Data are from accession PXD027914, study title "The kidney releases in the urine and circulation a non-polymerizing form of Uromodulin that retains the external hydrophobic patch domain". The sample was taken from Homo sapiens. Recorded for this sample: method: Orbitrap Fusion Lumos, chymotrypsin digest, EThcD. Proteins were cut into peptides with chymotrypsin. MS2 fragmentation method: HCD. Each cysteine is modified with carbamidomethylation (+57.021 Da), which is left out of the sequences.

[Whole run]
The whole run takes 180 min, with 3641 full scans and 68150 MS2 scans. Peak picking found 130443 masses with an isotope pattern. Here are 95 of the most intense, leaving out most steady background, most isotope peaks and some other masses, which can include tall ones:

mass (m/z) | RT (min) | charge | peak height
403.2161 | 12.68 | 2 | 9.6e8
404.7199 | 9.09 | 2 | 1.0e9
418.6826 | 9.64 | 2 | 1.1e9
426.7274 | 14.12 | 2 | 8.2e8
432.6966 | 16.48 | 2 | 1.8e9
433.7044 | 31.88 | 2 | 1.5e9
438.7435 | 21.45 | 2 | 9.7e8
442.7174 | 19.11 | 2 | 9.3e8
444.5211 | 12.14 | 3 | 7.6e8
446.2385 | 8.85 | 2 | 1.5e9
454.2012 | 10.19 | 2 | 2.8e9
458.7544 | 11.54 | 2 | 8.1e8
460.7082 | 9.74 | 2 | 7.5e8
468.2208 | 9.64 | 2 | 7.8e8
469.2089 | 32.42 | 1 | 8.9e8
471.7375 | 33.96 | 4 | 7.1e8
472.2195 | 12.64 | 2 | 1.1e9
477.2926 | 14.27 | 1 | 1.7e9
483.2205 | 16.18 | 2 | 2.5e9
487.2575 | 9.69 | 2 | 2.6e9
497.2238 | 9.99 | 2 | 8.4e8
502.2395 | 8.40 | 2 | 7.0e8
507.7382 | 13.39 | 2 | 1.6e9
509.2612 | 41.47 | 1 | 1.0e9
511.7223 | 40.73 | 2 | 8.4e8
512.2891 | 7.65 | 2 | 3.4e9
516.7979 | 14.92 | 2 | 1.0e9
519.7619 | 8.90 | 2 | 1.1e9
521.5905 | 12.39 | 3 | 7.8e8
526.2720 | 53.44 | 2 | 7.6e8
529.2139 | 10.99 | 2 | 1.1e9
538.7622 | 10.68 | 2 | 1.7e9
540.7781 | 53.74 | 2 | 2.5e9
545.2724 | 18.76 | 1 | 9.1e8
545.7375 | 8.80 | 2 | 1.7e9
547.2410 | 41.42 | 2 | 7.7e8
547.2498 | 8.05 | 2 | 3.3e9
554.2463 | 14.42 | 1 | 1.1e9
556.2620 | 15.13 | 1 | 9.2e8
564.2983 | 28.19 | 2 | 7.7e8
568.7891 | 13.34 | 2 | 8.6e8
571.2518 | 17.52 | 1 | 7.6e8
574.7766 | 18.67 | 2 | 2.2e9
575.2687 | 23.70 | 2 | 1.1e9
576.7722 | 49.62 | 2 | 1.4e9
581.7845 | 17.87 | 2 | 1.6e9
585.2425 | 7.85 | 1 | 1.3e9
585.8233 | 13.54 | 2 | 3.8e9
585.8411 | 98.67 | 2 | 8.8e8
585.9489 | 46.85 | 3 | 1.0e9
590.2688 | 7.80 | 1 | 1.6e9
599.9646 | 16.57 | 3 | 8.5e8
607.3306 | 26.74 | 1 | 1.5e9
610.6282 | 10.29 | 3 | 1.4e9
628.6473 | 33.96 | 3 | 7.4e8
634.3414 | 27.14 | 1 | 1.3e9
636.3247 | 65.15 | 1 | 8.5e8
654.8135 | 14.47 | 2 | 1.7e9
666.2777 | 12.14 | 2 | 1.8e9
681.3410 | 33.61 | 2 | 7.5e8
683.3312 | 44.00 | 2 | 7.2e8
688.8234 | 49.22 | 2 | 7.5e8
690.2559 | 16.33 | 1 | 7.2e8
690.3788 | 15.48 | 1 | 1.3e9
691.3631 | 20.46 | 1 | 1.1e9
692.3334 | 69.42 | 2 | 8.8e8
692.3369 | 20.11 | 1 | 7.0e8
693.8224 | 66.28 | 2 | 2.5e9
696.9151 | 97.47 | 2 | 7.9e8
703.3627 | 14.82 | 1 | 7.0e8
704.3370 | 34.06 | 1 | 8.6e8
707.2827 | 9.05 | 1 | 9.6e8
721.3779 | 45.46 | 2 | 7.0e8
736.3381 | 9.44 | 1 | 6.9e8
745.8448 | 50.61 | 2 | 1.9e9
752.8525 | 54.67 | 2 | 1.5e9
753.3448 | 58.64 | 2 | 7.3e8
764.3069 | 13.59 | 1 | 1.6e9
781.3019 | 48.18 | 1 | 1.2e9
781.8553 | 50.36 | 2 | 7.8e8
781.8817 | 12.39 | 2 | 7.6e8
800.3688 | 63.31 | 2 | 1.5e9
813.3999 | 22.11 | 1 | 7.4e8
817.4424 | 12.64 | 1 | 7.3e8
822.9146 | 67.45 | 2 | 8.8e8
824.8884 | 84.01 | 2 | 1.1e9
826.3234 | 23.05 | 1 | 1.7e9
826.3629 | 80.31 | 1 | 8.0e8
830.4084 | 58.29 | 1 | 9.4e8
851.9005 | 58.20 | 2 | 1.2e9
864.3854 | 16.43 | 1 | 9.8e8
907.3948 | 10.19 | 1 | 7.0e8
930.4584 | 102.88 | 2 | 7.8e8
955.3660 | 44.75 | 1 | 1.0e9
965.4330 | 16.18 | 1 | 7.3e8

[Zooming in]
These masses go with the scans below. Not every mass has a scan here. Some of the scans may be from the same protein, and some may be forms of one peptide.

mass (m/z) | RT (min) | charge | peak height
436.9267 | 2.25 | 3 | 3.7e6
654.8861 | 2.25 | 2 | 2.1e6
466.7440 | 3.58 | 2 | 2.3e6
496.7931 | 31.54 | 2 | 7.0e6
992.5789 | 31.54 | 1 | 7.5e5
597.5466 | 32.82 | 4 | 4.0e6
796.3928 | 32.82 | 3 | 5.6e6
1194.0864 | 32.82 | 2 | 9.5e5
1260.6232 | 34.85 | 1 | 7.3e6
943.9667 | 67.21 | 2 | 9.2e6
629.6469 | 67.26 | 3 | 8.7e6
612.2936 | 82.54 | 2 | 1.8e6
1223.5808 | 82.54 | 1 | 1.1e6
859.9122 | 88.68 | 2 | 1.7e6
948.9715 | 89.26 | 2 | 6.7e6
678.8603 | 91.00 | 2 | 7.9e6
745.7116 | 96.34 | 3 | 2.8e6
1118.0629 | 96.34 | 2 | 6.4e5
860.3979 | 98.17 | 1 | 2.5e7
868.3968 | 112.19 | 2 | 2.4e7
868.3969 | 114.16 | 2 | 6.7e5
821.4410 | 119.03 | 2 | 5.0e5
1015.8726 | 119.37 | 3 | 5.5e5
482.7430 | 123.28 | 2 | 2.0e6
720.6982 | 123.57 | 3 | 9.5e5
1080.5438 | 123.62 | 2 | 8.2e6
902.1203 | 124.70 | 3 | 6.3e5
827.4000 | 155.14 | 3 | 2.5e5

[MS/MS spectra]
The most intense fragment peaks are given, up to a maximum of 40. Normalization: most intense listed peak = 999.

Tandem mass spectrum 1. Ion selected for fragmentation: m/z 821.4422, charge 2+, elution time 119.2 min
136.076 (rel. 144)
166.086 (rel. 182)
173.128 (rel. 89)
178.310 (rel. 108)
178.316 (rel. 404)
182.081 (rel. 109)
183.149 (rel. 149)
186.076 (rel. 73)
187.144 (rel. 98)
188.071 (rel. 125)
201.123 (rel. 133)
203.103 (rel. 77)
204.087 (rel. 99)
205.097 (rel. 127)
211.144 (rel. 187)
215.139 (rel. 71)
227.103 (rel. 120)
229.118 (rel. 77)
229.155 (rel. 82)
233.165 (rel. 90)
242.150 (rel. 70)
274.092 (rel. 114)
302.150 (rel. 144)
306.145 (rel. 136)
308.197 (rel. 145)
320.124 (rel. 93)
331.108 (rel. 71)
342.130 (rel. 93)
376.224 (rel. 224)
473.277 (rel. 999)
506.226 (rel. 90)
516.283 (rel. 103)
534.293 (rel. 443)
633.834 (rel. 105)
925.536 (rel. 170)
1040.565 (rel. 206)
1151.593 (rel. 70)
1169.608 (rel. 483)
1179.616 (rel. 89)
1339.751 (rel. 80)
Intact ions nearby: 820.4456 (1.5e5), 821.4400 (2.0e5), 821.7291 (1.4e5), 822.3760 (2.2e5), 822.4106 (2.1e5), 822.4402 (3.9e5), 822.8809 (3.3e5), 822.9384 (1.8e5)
Assignments:
- y1 +F, 166.086
- y3 +PL, 376.224
- y4 +P, 473.277
- b8, 925.536
- b9 +D, 1040.565
- b10 +E, 1169.608
- b11++ +P, 633.834
- b10-H2O, 1151.593
- internal PPL, 308.197
- internal DEP, 342.130
Proposed peptide: IKIQVEDVDEPPLF (90%)

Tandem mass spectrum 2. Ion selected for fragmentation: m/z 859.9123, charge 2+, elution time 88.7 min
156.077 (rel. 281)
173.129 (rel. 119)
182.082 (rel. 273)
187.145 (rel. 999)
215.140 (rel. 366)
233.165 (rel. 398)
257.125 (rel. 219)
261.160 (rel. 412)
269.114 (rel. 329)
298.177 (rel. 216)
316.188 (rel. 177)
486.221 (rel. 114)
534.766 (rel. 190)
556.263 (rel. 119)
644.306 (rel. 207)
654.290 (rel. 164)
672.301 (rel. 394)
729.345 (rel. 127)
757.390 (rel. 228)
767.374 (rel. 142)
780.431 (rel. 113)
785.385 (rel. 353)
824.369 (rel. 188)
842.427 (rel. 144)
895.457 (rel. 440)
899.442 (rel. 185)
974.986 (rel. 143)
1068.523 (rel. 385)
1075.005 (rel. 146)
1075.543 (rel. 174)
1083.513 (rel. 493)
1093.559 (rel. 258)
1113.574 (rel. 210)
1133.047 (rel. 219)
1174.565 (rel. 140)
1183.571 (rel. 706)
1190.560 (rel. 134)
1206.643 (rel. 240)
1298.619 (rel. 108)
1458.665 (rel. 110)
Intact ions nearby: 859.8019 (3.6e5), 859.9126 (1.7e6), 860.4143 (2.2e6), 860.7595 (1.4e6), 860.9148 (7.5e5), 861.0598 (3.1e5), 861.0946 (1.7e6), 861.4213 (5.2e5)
Assignments:
- y1 +Y, 182.082
- y2 +S, 269.114
- y7, 824.369
- y12, 1458.665
- b2 +IF, 261.160
- b6, 780.431
- b7 +D, 895.457
- b9 +PT, 1093.559
- b10 +I, 1206.643
- b9-H2O, 1075.543
- a2, 233.165
- internal PTIED, 556.263
Proposed peptide: IFVEKYDPTIEDSY (99%)

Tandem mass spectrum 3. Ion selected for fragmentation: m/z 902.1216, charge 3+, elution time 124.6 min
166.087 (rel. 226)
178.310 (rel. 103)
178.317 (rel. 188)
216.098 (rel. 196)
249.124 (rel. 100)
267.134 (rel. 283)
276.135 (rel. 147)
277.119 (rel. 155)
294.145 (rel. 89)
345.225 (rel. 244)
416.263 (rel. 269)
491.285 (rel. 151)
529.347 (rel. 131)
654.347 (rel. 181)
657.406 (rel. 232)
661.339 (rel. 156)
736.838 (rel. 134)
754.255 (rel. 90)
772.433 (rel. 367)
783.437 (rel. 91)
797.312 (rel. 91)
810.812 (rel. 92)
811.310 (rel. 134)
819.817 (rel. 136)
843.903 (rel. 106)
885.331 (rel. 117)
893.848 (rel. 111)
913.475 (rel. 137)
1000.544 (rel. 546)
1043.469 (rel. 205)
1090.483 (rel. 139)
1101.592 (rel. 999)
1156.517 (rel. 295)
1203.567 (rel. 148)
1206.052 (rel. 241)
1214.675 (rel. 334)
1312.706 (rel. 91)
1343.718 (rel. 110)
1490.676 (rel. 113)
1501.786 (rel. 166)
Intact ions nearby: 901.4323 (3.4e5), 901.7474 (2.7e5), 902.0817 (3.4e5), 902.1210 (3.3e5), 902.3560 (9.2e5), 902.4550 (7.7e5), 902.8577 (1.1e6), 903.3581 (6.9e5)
Assignments:
- y3 +RGL, 345.225
- y4 +A, 416.263
- y5 +L, 529.347
- y6 +Q, 657.406
- y7 +D, 772.433
- y9 +VE, 1000.544
- y10 +T, 1101.592
- y11 +I, 1214.675
- y12 +E, 1343.718
- y14 +GT, 1501.786
- b9, 1090.483
- b10 +L, 1203.567
- b13 +GTE, 1490.676
- b13-H2O++, 736.838
- b15-H2O++, 843.903
- internal NT, 216.098
Proposed peptide: TEKWNTDNTLGTEITVEDQLARGL (90%)

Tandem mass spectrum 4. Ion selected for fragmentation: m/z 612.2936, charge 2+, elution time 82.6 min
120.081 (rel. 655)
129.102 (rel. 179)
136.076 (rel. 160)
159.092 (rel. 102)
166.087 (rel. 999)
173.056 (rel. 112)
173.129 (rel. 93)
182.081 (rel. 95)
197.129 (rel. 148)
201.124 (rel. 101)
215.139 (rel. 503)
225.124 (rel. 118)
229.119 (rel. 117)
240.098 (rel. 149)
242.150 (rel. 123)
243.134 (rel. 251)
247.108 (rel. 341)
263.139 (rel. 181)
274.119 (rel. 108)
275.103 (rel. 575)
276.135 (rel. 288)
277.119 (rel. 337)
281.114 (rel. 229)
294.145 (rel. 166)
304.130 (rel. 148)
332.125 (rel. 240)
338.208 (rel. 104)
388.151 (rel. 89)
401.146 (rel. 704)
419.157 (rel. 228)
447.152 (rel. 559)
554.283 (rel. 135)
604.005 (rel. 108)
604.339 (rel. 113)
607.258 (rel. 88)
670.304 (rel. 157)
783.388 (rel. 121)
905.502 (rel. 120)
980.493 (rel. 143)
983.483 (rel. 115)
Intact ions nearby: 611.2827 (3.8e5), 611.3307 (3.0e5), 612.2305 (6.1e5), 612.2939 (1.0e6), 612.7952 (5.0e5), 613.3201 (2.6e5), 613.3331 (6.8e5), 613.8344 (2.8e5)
Assignments:
- y1 +F, 166.087
- y2 +Q, 294.145
- b2 +EI, 243.134
- y2-H2O, 276.135
- y2-NH3, 277.119
- b2-H2O, 225.124
- b3-H2O, 338.208
- b5-H2O, 554.283
- b8-H2O, 783.388
- a2, 215.139
- immonium F, 120.081
Proposed peptide: EILDTAGTEQF (90%)

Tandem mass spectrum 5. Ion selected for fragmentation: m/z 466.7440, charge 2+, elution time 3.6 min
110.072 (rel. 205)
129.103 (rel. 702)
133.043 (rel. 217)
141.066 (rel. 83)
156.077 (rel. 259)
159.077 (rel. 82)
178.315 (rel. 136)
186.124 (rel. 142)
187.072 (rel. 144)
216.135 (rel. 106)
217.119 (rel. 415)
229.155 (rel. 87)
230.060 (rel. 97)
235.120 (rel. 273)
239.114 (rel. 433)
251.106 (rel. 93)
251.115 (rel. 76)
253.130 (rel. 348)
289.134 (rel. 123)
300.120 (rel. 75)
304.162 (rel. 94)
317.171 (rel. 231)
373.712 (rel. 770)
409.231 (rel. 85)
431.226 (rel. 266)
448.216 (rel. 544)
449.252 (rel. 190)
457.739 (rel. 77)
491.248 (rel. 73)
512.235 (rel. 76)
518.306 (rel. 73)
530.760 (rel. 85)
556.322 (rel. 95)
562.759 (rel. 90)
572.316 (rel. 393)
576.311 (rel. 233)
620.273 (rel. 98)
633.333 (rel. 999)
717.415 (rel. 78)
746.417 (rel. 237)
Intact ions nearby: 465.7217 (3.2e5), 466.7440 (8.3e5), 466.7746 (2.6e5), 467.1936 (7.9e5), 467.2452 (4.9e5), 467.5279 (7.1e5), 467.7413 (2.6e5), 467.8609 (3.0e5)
Assignments:
- y4, 448.216
- y5 +K, 576.311
- y6 +G, 633.333
- y6++, 317.171
- y7 +L, 746.417
- y7++, 373.712
- y8++ +D, 431.226
- b2 +AD, 187.072
- a2, 159.077
- prec-H2O++, 457.739
- internal GK, 186.124
- internal KS, 216.135
Proposed peptide: ADLGKSARD (99%)

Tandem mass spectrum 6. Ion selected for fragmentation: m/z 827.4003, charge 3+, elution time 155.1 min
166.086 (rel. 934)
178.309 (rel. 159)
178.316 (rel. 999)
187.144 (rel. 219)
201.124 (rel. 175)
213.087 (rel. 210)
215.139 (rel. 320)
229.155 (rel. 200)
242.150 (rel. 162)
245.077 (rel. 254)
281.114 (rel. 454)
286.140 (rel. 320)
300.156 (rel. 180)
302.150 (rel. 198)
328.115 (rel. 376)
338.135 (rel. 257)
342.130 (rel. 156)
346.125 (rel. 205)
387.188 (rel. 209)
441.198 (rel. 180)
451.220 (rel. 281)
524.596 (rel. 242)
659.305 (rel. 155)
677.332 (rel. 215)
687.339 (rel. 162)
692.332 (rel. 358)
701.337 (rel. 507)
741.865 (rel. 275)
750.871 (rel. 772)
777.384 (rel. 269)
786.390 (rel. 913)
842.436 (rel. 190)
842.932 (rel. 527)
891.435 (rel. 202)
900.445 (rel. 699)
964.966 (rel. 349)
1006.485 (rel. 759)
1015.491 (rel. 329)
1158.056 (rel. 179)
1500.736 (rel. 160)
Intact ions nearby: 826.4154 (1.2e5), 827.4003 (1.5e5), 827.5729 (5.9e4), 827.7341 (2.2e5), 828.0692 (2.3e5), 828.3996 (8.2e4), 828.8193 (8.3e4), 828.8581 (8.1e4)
Assignments:
- y1 +F, 166.086
- y2 +D, 281.114
- y3 +G, 338.135
- y4 +L, 451.220
- b8, 842.436
- b13++, 701.337
- b14 +V, 1500.736
- b14++, 750.871
- b15++ +A, 786.390
- b16++ +L, 842.932
- b17++ +D, 900.445
- b18++ +E, 964.966
- b19++ +T, 1015.491
- b22++ +LGD, 1158.056
- b13-H2O++, 692.332
- b14-H2O++, 741.865
- b15-H2O++, 777.384
- b17-H2O++, 891.435
- b19-H2O++, 1006.485
- internal TL-CO, 187.144
- internal PD, 213.087
- internal TL, 215.139
- internal AVA, 242.150
- internal DE, 245.077
- internal LGD, 286.140
- internal ALD, 300.156
- internal DET-H2O, 328.115
- internal PDE, 342.130
- internal DET, 346.125
- internal TLGD, 387.188
- internal PDEFAV, 659.305
Proposed peptide: EAGKDKVNPDEFAVALDETLGDF (99%)

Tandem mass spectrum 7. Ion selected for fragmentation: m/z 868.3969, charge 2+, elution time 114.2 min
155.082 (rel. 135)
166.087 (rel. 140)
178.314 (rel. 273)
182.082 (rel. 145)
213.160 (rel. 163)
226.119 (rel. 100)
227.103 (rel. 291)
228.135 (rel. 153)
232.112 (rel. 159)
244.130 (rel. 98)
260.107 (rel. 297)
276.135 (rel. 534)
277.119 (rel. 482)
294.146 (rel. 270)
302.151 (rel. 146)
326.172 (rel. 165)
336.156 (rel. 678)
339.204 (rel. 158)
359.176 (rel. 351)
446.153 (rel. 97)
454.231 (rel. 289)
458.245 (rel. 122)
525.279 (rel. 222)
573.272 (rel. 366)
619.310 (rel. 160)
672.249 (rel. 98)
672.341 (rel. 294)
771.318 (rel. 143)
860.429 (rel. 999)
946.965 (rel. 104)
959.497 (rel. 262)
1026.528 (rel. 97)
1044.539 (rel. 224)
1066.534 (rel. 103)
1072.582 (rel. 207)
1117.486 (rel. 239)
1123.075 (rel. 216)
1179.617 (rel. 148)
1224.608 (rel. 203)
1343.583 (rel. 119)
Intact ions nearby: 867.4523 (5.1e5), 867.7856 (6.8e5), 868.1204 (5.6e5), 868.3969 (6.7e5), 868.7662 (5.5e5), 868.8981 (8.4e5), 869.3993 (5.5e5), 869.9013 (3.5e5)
Assignments:
- y1 +F, 166.087
- y2 +Q, 294.146
- y5 +PEV, 619.310
- b2 +CV, 260.107
- b3 +V, 359.176
- b4 +V, 458.245
- b5 +D, 573.272
- b6 +V, 672.341
- b10, 1117.486
- b12 +PE, 1343.583
- y2-H2O, 276.135
- y2-NH3, 277.119
- a2, 232.112
- internal PEV, 326.172
- internal SQDD, 446.153
- internal PEVQ, 454.231
Proposed peptide: CVVVDVSQDDPEVQF (99%)

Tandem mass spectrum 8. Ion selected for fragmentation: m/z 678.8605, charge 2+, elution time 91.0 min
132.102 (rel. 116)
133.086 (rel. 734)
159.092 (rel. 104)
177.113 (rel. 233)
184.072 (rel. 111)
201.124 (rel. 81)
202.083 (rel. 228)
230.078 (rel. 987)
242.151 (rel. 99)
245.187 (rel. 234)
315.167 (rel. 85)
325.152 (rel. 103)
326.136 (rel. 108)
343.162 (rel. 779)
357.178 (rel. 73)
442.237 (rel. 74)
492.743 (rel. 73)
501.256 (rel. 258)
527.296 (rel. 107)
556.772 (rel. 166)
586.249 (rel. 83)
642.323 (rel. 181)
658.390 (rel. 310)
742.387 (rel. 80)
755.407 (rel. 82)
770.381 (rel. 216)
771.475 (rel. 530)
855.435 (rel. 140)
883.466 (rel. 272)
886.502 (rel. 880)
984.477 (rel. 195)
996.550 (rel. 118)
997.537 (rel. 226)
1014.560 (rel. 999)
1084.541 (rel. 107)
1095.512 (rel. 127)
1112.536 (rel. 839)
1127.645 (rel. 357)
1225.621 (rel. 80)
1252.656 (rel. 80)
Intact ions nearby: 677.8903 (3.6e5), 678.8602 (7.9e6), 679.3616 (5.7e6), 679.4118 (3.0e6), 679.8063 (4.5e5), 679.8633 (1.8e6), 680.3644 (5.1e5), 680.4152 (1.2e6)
Assignments:
- y1 +L, 132.102
- y2 +I, 245.187
- y5 +REQ, 658.390
- y6 +L, 771.475
- y7 +D, 886.502
- y8 +Q, 1014.560
- y9 +L, 1127.645
- b2 +ND, 230.078
- b3 +L, 343.162
- b5 +QD, 586.249
- b7 +LR, 855.435
- b8 +E, 984.477
- b8++, 492.743
- b9 +Q, 1112.536
- b9++, 556.772
- b10 +I, 1225.621
- y8-H2O, 996.550
- y8-NH3, 997.537
- b3-H2O, 325.152
- b3-NH3, 326.136
- b9-NH3, 1095.512
- a2, 202.083
- a3, 315.167
- a9, 1084.541
- internal LQ, 242.151
- internal DLQ, 357.178
- internal LREQ, 527.296
Proposed peptide: NDLQDLREQIL (99%)

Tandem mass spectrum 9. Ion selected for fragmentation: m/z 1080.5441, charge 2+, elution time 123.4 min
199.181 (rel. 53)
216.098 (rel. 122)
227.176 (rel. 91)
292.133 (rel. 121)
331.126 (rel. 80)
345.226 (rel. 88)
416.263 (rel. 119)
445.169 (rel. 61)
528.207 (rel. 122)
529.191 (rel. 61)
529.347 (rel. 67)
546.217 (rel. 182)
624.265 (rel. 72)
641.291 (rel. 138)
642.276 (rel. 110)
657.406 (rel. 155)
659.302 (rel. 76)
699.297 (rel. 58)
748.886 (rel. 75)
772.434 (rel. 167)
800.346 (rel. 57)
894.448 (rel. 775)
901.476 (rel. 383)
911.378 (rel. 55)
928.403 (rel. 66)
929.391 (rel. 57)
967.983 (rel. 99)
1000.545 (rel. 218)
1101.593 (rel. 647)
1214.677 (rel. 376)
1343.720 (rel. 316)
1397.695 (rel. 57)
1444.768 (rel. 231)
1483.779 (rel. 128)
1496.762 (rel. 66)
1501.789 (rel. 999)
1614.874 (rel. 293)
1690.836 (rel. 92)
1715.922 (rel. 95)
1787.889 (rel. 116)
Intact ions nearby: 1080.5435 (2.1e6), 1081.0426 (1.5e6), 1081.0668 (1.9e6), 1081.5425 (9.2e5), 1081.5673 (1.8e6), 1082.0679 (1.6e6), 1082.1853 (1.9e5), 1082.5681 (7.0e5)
Relative to scan 3, this peptide measures about 544.27 Da lighter. Shared peaks include scan 3's y5, y6, y7, y9, y10, y11, y12 and y14. Moved by the same mass: scan 3's b9 to 546.217 (b5 here), b10 to 659.302 (b6 here).
Assignments:
- y3 +RGL, 345.226
- y4 +A, 416.263
- y5 +L, 529.347
- y6 +Q, 657.406
- y7 +D, 772.434
- y8 +E, 901.476
- y9 +V, 1000.545
- y10 +T, 1101.593
- y11 +I, 1214.677
- y12 +E, 1343.720
- y13 +T, 1444.768
- y14 +G, 1501.789
- y15 +L, 1614.874
- y16 +T, 1715.922
- b2 +NT, 216.098
- b3 +D, 331.126
- b4 +N, 445.169
- b5 +T, 546.217
- b6 +L, 659.302
- y14-H2O, 1483.779
- b5-H2O, 528.207
- b5-NH3, 529.191
- b6-H2O, 641.291
- b6-NH3, 642.276
- b7-NH3, 699.297
- b8-NH3, 800.346
- b9-H2O, 928.403
- b9-NH3, 929.391
Proposed peptide: NTDNTLGTEITVEDQLARGL (99%)

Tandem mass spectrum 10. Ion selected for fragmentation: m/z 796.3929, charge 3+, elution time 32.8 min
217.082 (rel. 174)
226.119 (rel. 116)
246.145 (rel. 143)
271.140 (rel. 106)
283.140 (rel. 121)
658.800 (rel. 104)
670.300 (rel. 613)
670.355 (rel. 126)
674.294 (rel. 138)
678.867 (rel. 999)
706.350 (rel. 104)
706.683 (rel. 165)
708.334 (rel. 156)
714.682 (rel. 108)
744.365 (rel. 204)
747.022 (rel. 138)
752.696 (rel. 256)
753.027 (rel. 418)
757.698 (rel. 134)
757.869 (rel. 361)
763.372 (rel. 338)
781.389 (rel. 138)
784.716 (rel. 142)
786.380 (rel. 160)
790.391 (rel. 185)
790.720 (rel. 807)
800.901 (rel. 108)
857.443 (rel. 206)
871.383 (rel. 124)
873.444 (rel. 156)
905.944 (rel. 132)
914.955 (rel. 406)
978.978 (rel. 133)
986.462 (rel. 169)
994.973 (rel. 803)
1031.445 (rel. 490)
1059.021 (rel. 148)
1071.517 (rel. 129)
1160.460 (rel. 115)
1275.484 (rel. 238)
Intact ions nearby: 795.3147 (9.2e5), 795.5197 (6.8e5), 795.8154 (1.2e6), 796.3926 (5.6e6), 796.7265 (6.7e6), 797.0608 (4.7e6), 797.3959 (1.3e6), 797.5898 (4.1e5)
Assignments:
- y2 +NL, 246.145
- y8, 873.444
- y12++, 678.867
- y14++ +ED, 800.901
- y15++ +L, 857.443
- y17++ +CD, 994.973
- y18++ +K, 1059.021
- y18+++, 706.350
- y19+++ +N, 744.365
- y20+++ +G, 763.372
- b3 +VGN, 271.140
- b6 +KCD, 674.294
- b9 +LED, 1031.445
- b11++ +ER, 658.800
- b12++ +V, 708.334
- b13++ +V, 757.869
- b14++ +G, 786.380
- b16++ +KE, 914.955
- b17++ +Q, 978.978
- b19++ +GQ, 1071.517
- y12-NH3++, 670.355
- y17-NH3++, 986.462
- b16-H2O++, 905.944
- prec-H2O+++, 790.391
- prec-NH3+++, 790.720
- y18+++ 13C, 706.683
Proposed peptide: VGNKCDLEDERVVGKEQGQNL (99%)

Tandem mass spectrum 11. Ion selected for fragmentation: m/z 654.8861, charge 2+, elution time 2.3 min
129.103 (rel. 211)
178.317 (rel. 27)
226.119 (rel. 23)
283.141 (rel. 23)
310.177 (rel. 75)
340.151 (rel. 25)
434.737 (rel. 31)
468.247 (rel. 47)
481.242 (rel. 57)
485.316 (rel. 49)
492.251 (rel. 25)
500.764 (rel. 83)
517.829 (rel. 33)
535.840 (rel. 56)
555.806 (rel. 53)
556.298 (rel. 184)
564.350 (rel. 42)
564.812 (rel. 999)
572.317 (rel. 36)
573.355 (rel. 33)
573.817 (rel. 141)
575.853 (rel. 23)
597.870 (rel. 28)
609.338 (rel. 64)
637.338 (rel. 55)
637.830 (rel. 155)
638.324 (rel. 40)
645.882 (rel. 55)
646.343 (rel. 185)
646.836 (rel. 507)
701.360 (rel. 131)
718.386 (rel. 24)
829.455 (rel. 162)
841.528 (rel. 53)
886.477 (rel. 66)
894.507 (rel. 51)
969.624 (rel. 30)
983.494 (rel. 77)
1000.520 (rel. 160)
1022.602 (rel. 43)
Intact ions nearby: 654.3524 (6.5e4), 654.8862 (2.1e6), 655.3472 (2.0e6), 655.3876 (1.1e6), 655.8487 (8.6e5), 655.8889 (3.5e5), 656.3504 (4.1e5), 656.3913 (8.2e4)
Assignments:
- y3 +TGY, 340.151
- y4 +K, 468.247
- y8, 894.507
- y9 +K, 1022.602
- y10++ +K, 575.853
- b8, 841.528
- b9 +K, 969.624
- b9++, 485.316
- b10++ +T, 535.840
- b11++ +G, 564.350
- prec-H2O++, 645.882
Proposed peptide: TGKKNAKIKTGY (90%)

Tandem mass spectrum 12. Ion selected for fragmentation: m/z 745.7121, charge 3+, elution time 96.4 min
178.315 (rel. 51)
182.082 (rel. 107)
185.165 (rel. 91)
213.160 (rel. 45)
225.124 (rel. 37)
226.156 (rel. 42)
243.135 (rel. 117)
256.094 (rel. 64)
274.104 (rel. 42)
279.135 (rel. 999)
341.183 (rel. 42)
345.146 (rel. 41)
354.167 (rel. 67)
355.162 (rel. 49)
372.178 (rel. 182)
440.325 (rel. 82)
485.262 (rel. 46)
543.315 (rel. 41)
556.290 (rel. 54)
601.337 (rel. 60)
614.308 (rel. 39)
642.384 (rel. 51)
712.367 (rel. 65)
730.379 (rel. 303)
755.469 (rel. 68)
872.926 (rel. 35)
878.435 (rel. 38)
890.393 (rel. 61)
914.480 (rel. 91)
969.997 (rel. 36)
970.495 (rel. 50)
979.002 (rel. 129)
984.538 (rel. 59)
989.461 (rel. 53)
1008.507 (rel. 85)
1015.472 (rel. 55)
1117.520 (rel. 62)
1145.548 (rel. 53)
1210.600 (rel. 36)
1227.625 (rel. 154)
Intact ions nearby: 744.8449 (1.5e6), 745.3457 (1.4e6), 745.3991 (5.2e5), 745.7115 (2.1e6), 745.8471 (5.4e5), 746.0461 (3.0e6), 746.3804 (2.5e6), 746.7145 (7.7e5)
Assignments:
- y1 +Y, 182.082
- y2 +P, 279.135
- y8, 1008.507
- b2 +VI, 213.160
- b4 +KV, 440.325
- b6 +SD, 642.384
- b7 +I, 755.469
- b9 +ND, 984.538
- b11 +NE, 1227.625
- b16++, 914.480
- b17++ +E, 979.002
- b11-NH3, 1210.600
- b17-H2O++, 969.997
- b17-NH3++, 970.495
- a2, 185.165
- internal PK, 226.156
- internal PKFLD, 601.337
- internal PKFLDE, 730.379
Proposed peptide: VIKVSDINDNEPKFLDEPY (99%)

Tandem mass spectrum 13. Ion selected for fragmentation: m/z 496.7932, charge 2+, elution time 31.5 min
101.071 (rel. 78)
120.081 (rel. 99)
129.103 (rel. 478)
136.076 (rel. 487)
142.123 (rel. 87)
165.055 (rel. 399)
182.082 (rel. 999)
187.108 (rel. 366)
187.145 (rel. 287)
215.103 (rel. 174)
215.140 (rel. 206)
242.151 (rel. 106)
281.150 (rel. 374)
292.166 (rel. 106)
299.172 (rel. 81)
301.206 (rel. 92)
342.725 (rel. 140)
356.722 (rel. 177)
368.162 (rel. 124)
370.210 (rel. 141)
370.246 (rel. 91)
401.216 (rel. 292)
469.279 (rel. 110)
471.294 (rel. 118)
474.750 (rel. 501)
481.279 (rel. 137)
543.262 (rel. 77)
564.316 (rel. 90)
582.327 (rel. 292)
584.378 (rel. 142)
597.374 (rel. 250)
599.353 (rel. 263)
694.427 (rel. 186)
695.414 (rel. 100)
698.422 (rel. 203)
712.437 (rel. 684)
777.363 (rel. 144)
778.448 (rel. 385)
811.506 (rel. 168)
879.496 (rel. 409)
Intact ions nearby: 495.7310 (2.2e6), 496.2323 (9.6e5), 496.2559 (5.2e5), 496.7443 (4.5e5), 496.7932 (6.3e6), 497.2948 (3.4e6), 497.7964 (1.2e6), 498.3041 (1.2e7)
Assignments:
- y1 +Y, 182.082
- y2 +V, 281.150
- y7, 778.448
- y8 +T, 879.496
- b2 +IT, 215.140
- b5 +KAG, 471.294
- b6 +L, 584.378
- b7 +Q, 712.437
- b7++, 356.722
- b8 +V, 811.506
- b7-H2O, 694.427
- b7-NH3, 695.414
- a2, 187.145
- internal LQ, 242.151
- internal GLQ, 299.172
- internal AGLQ, 370.210
- internal KAGL, 370.246
- immonium Q, 101.071
- immonium Y, 136.076
Proposed peptide: ITKAGLQVY (98%)

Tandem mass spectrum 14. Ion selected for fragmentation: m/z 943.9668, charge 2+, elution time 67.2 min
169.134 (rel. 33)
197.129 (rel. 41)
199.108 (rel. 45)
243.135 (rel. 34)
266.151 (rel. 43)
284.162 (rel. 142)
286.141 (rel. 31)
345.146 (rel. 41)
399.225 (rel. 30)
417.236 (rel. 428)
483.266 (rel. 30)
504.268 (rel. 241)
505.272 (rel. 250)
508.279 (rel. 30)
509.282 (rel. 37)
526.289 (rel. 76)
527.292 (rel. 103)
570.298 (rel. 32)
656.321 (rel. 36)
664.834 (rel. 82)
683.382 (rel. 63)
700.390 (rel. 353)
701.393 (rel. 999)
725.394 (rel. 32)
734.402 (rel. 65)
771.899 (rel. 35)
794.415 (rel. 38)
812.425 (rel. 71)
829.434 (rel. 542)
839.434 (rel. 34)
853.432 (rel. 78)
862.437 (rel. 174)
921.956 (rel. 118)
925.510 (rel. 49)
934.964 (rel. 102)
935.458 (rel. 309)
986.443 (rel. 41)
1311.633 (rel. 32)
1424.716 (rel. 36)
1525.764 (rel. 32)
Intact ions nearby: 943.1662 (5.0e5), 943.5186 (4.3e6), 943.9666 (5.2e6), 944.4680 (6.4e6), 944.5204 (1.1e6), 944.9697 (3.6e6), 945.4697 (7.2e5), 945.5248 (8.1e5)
Assignments:
- y2 +YY, 345.146
- y13++, 829.434
- b11++, 664.834
- b13++ +LT, 771.899
- b14++ +Y, 853.432
- b11-NH3, 1311.633
- b11-NH3++, 656.321
- b12-NH3, 1424.716
- b13-NH3, 1525.764
- prec-H2O++, 934.964
- prec-NH3++, 935.458
Proposed peptide: NDVTTRLRENELTYY (90%)

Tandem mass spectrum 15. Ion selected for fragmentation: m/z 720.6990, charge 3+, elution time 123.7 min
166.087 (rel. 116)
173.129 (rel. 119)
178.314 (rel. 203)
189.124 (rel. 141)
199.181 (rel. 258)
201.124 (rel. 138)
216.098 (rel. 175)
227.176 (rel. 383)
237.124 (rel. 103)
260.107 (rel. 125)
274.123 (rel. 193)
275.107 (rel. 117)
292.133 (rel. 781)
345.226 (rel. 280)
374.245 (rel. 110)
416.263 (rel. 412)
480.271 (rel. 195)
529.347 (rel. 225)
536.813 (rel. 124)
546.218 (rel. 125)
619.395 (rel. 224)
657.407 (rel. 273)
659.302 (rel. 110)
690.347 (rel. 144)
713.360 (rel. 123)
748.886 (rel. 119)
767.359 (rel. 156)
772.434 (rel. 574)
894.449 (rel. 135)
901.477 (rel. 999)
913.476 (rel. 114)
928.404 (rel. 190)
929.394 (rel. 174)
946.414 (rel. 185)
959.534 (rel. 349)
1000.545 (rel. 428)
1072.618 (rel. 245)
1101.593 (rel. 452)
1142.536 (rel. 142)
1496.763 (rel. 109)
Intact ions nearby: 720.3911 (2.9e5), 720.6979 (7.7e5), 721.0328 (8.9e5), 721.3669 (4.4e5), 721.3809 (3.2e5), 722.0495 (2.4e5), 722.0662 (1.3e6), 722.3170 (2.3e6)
Same neutral mass as scan 9, at another charge and at about the same time. Shared peaks include scan 9's y3, y4, y5, y6, y7, y8, y9 and y10.
Assignments:
- y2 +GL, 189.124
- y3 +R, 345.226
- y4 +A, 416.263
- y5 +L, 529.347
- y6 +Q, 657.407
- y7 +D, 772.434
- y8 +E, 901.477
- y9 +V, 1000.545
- y10 +T, 1101.593
- b2 +NT, 216.098
- b5 +DNT, 546.218
- b6 +L, 659.302
- b9 +GTE, 946.414
- b9-H2O, 928.404
- b9-NH3, 929.394
- b11-H2O, 1142.536
- internal TV-CO, 173.129
- internal TV, 201.124
Proposed peptide: NTDNTLGTEITVEDQLARGL (99%)

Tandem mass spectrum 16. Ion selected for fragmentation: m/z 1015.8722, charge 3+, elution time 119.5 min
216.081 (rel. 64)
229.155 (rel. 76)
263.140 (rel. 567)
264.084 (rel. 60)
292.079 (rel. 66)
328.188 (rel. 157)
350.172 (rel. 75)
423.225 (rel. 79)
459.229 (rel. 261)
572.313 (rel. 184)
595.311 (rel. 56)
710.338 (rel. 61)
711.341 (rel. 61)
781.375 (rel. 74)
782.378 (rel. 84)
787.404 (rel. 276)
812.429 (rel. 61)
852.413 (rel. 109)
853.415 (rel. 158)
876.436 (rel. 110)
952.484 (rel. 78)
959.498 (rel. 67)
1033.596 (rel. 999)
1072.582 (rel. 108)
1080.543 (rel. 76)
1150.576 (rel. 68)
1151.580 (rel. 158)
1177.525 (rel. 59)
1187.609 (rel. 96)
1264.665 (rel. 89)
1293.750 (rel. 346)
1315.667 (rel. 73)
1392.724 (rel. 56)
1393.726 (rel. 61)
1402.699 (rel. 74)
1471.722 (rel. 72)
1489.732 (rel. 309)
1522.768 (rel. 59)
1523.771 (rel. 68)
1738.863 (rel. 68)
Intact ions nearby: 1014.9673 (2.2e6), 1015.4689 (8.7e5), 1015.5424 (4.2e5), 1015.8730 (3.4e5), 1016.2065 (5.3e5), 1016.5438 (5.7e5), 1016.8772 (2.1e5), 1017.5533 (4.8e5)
Assignments: no ion series assigned
Proposed peptide: unidentified

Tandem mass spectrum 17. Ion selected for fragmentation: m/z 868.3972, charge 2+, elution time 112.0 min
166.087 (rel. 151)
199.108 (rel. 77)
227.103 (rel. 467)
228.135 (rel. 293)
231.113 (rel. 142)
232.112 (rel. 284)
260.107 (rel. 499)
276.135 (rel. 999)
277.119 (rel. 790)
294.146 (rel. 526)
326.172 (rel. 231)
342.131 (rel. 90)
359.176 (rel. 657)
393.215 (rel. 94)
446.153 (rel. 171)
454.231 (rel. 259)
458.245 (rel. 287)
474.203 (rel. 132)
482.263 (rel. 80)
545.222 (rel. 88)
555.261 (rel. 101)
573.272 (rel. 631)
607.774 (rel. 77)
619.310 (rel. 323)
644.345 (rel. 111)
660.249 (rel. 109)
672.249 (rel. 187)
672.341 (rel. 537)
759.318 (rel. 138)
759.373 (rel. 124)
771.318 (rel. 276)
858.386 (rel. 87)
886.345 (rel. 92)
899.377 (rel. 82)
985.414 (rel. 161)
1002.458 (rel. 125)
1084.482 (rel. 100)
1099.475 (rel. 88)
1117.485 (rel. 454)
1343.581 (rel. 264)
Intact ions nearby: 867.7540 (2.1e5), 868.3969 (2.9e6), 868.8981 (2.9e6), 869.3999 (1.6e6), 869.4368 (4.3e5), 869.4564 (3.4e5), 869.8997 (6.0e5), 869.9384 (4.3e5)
Same precursor as scan 7, but 2 min earlier. Recurring here: scan 7's b4, b5, b6, b10, b12, y1, y2 and y5.
Assignments:
- y1 +F, 166.087
- y2 +Q, 294.146
- y3 +V, 393.215
- y5 +PE, 619.310
- b2 +CV, 260.107
- b3 +V, 359.176
- b4 +V, 458.245
- b5 +D, 573.272
- b6 +V, 672.341
- b7 +S, 759.373
- b9 +QD, 1002.458
- b10 +D, 1117.485
- b12 +PE, 1343.581
- y2-H2O, 276.135
- y2-NH3, 277.119
- b5-H2O, 555.261
- b10-H2O, 1099.475
- a2, 232.112
- a6, 644.345
- internal PE-CO, 199.108
- internal PE, 227.103
- internal VQ, 228.135
- internal PEV, 326.172
- internal DPE, 342.131
- internal SQDD, 446.153
- internal PEVQ, 454.231
Proposed peptide: CVVVDVSQDDPEVQF (99%)

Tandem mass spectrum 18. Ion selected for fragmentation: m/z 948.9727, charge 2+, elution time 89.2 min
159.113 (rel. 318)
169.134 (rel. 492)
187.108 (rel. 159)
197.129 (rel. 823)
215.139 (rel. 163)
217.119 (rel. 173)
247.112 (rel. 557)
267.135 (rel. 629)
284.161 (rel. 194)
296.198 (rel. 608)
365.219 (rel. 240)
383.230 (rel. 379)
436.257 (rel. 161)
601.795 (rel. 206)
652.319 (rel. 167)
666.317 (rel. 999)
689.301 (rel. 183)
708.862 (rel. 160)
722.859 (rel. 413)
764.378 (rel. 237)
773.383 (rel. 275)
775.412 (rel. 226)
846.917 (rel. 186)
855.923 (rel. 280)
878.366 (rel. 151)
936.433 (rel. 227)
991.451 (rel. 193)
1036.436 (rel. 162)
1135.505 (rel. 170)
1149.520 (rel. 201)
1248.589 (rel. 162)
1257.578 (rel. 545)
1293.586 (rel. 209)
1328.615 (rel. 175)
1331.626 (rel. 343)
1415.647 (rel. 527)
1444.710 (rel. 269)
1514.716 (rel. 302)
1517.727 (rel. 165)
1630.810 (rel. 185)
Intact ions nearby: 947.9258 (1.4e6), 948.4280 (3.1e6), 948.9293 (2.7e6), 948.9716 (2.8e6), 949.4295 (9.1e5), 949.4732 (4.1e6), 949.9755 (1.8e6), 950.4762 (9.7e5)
Assignments:
- y2 +TF, 267.135
- y8, 936.433
- y11 +PHS, 1257.578
- y12 +A, 1328.615
- y13 +S, 1415.647
- y14 +V, 1514.716
- y16++ +PV, 855.923
- b2 +SV, 187.108
- b3 +P, 284.161
- b4 +V, 383.230
- b15, 1517.727
- b16 +L, 1630.810
- y16-H2O++, 846.917
- b4-H2O, 365.219
- a2, 159.113
- internal VPV, 296.198
Proposed peptide: SVPVVSAPHSPSQDELTF (99%)

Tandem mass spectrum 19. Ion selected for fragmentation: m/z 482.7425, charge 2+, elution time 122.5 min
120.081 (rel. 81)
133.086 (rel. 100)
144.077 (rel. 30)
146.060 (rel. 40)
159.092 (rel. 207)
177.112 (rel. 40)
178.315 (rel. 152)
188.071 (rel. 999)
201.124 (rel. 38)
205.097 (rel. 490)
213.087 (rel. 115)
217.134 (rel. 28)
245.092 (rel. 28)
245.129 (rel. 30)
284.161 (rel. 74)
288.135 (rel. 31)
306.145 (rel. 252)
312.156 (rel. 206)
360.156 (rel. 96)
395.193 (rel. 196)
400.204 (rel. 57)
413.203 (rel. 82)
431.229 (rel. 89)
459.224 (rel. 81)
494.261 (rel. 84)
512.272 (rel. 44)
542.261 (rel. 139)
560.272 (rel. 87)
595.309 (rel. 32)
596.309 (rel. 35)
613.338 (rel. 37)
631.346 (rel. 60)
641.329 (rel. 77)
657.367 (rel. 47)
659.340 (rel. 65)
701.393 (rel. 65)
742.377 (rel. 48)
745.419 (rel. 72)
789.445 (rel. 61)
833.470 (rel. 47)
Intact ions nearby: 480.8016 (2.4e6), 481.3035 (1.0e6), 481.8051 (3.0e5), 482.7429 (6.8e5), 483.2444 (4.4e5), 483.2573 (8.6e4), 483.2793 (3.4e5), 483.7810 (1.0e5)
Assignments:
- y1 +W, 205.097
- y2 +T, 306.145
- b2 +FP, 245.129
- b3 +D, 360.156
- b4 +V, 459.224
- b5 +T, 560.272
- b6 +V, 659.340
- y2-H2O, 288.135
- b5-H2O, 542.261
- b6-H2O, 641.329
- b7-H2O, 742.377
- a2, 217.134
- a4, 431.229
- a6, 631.346
- internal PDV, 312.156
- internal PDVT, 413.203
- internal PDVTV, 512.272
- immonium F, 120.081
- immonium W, 159.092
Proposed peptide: FPDVTVTW (99%)

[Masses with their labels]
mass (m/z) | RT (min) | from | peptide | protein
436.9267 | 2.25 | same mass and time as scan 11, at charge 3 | TGKKNAKIKTGY | VDAC1
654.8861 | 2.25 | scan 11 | TGKKNAKIKTGY | VDAC1
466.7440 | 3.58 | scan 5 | ADLGKSARD | VDAC1
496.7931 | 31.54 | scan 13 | ITKAGLQVY | CD59
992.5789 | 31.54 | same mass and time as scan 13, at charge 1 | ITKAGLQVY | CD59
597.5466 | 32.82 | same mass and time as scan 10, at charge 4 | VGNKCDLEDERVVGKEQGQNL | RAP1A (or a close relative)
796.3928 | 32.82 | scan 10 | VGNKCDLEDERVVGKEQGQNL | RAP1A (or a close relative)
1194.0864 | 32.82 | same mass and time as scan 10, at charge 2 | VGNKCDLEDERVVGKEQGQNL | RAP1A (or a close relative)
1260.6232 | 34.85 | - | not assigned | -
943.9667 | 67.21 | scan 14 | NDVTTRLRENELTYY | CD59
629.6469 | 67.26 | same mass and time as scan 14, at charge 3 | NDVTTRLRENELTYY | CD59
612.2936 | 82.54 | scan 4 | EILDTAGTEQF | RAP1A (or a close relative)
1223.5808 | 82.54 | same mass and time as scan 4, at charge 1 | EILDTAGTEQF | RAP1A (or a close relative)
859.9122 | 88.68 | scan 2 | IFVEKYDPTIEDSY | RAP1A (or a close relative)
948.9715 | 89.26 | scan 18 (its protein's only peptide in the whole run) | SVPVVSAPHSPSQDELTF | ICOSLG (rests on one peptide)
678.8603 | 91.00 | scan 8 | NDLQDLREQIL | RAP1A (or a close relative)
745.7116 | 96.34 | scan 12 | VIKVSDINDNEPKFLDEPY | CDH19
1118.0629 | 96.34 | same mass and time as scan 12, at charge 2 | VIKVSDINDNEPKFLDEPY | CDH19
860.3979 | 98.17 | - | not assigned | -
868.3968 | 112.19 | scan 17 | CVVVDVSQDDPEVQF | -
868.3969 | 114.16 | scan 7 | CVVVDVSQDDPEVQF | -
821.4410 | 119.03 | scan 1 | IKIQVEDVDEPPLF | CDH19
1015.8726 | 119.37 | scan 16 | not assigned | -
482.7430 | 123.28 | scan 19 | FPDVTVTW | -
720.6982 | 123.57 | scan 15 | NTDNTLGTEITVEDQLARGL | VDAC1
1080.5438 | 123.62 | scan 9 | NTDNTLGTEITVEDQLARGL | VDAC1
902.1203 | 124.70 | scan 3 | TEKWNTDNTLGTEITVEDQLARGL | VDAC1
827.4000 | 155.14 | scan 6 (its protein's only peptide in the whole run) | EAGKDKVNPDEFAVALDETLGDF | GIPC2 (rests on one peptide)

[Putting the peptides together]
- Scans 1 and 12: 2 peptides of Cadherin-19 (CDH19, Q9H159). These scans cover residues 135-153 and 357-370 of its 772 residues.
- Scans 2, 4, 8 and 10: 4 peptides of Ras-related protein Rap-1A (RAP1A, P62834). These scans cover residues 27-40, 54-64, 91-101 and 114-134 of its 184 residues. Each could also come from a close relative.
- Scans 3, 5, 9, 11 and 15: 4 peptides of Non-selective voltage-gated ion channel VDAC1 (VDAC1, P21796). These scans cover residues 8-16, 72-95 and 107-118 of its 283 residues.
- Scans 13 and 14: 2 peptides of CD59 glycoprotein (CD59, P13987). These scans cover residues 53-61 and 73-87 of its 128 residues.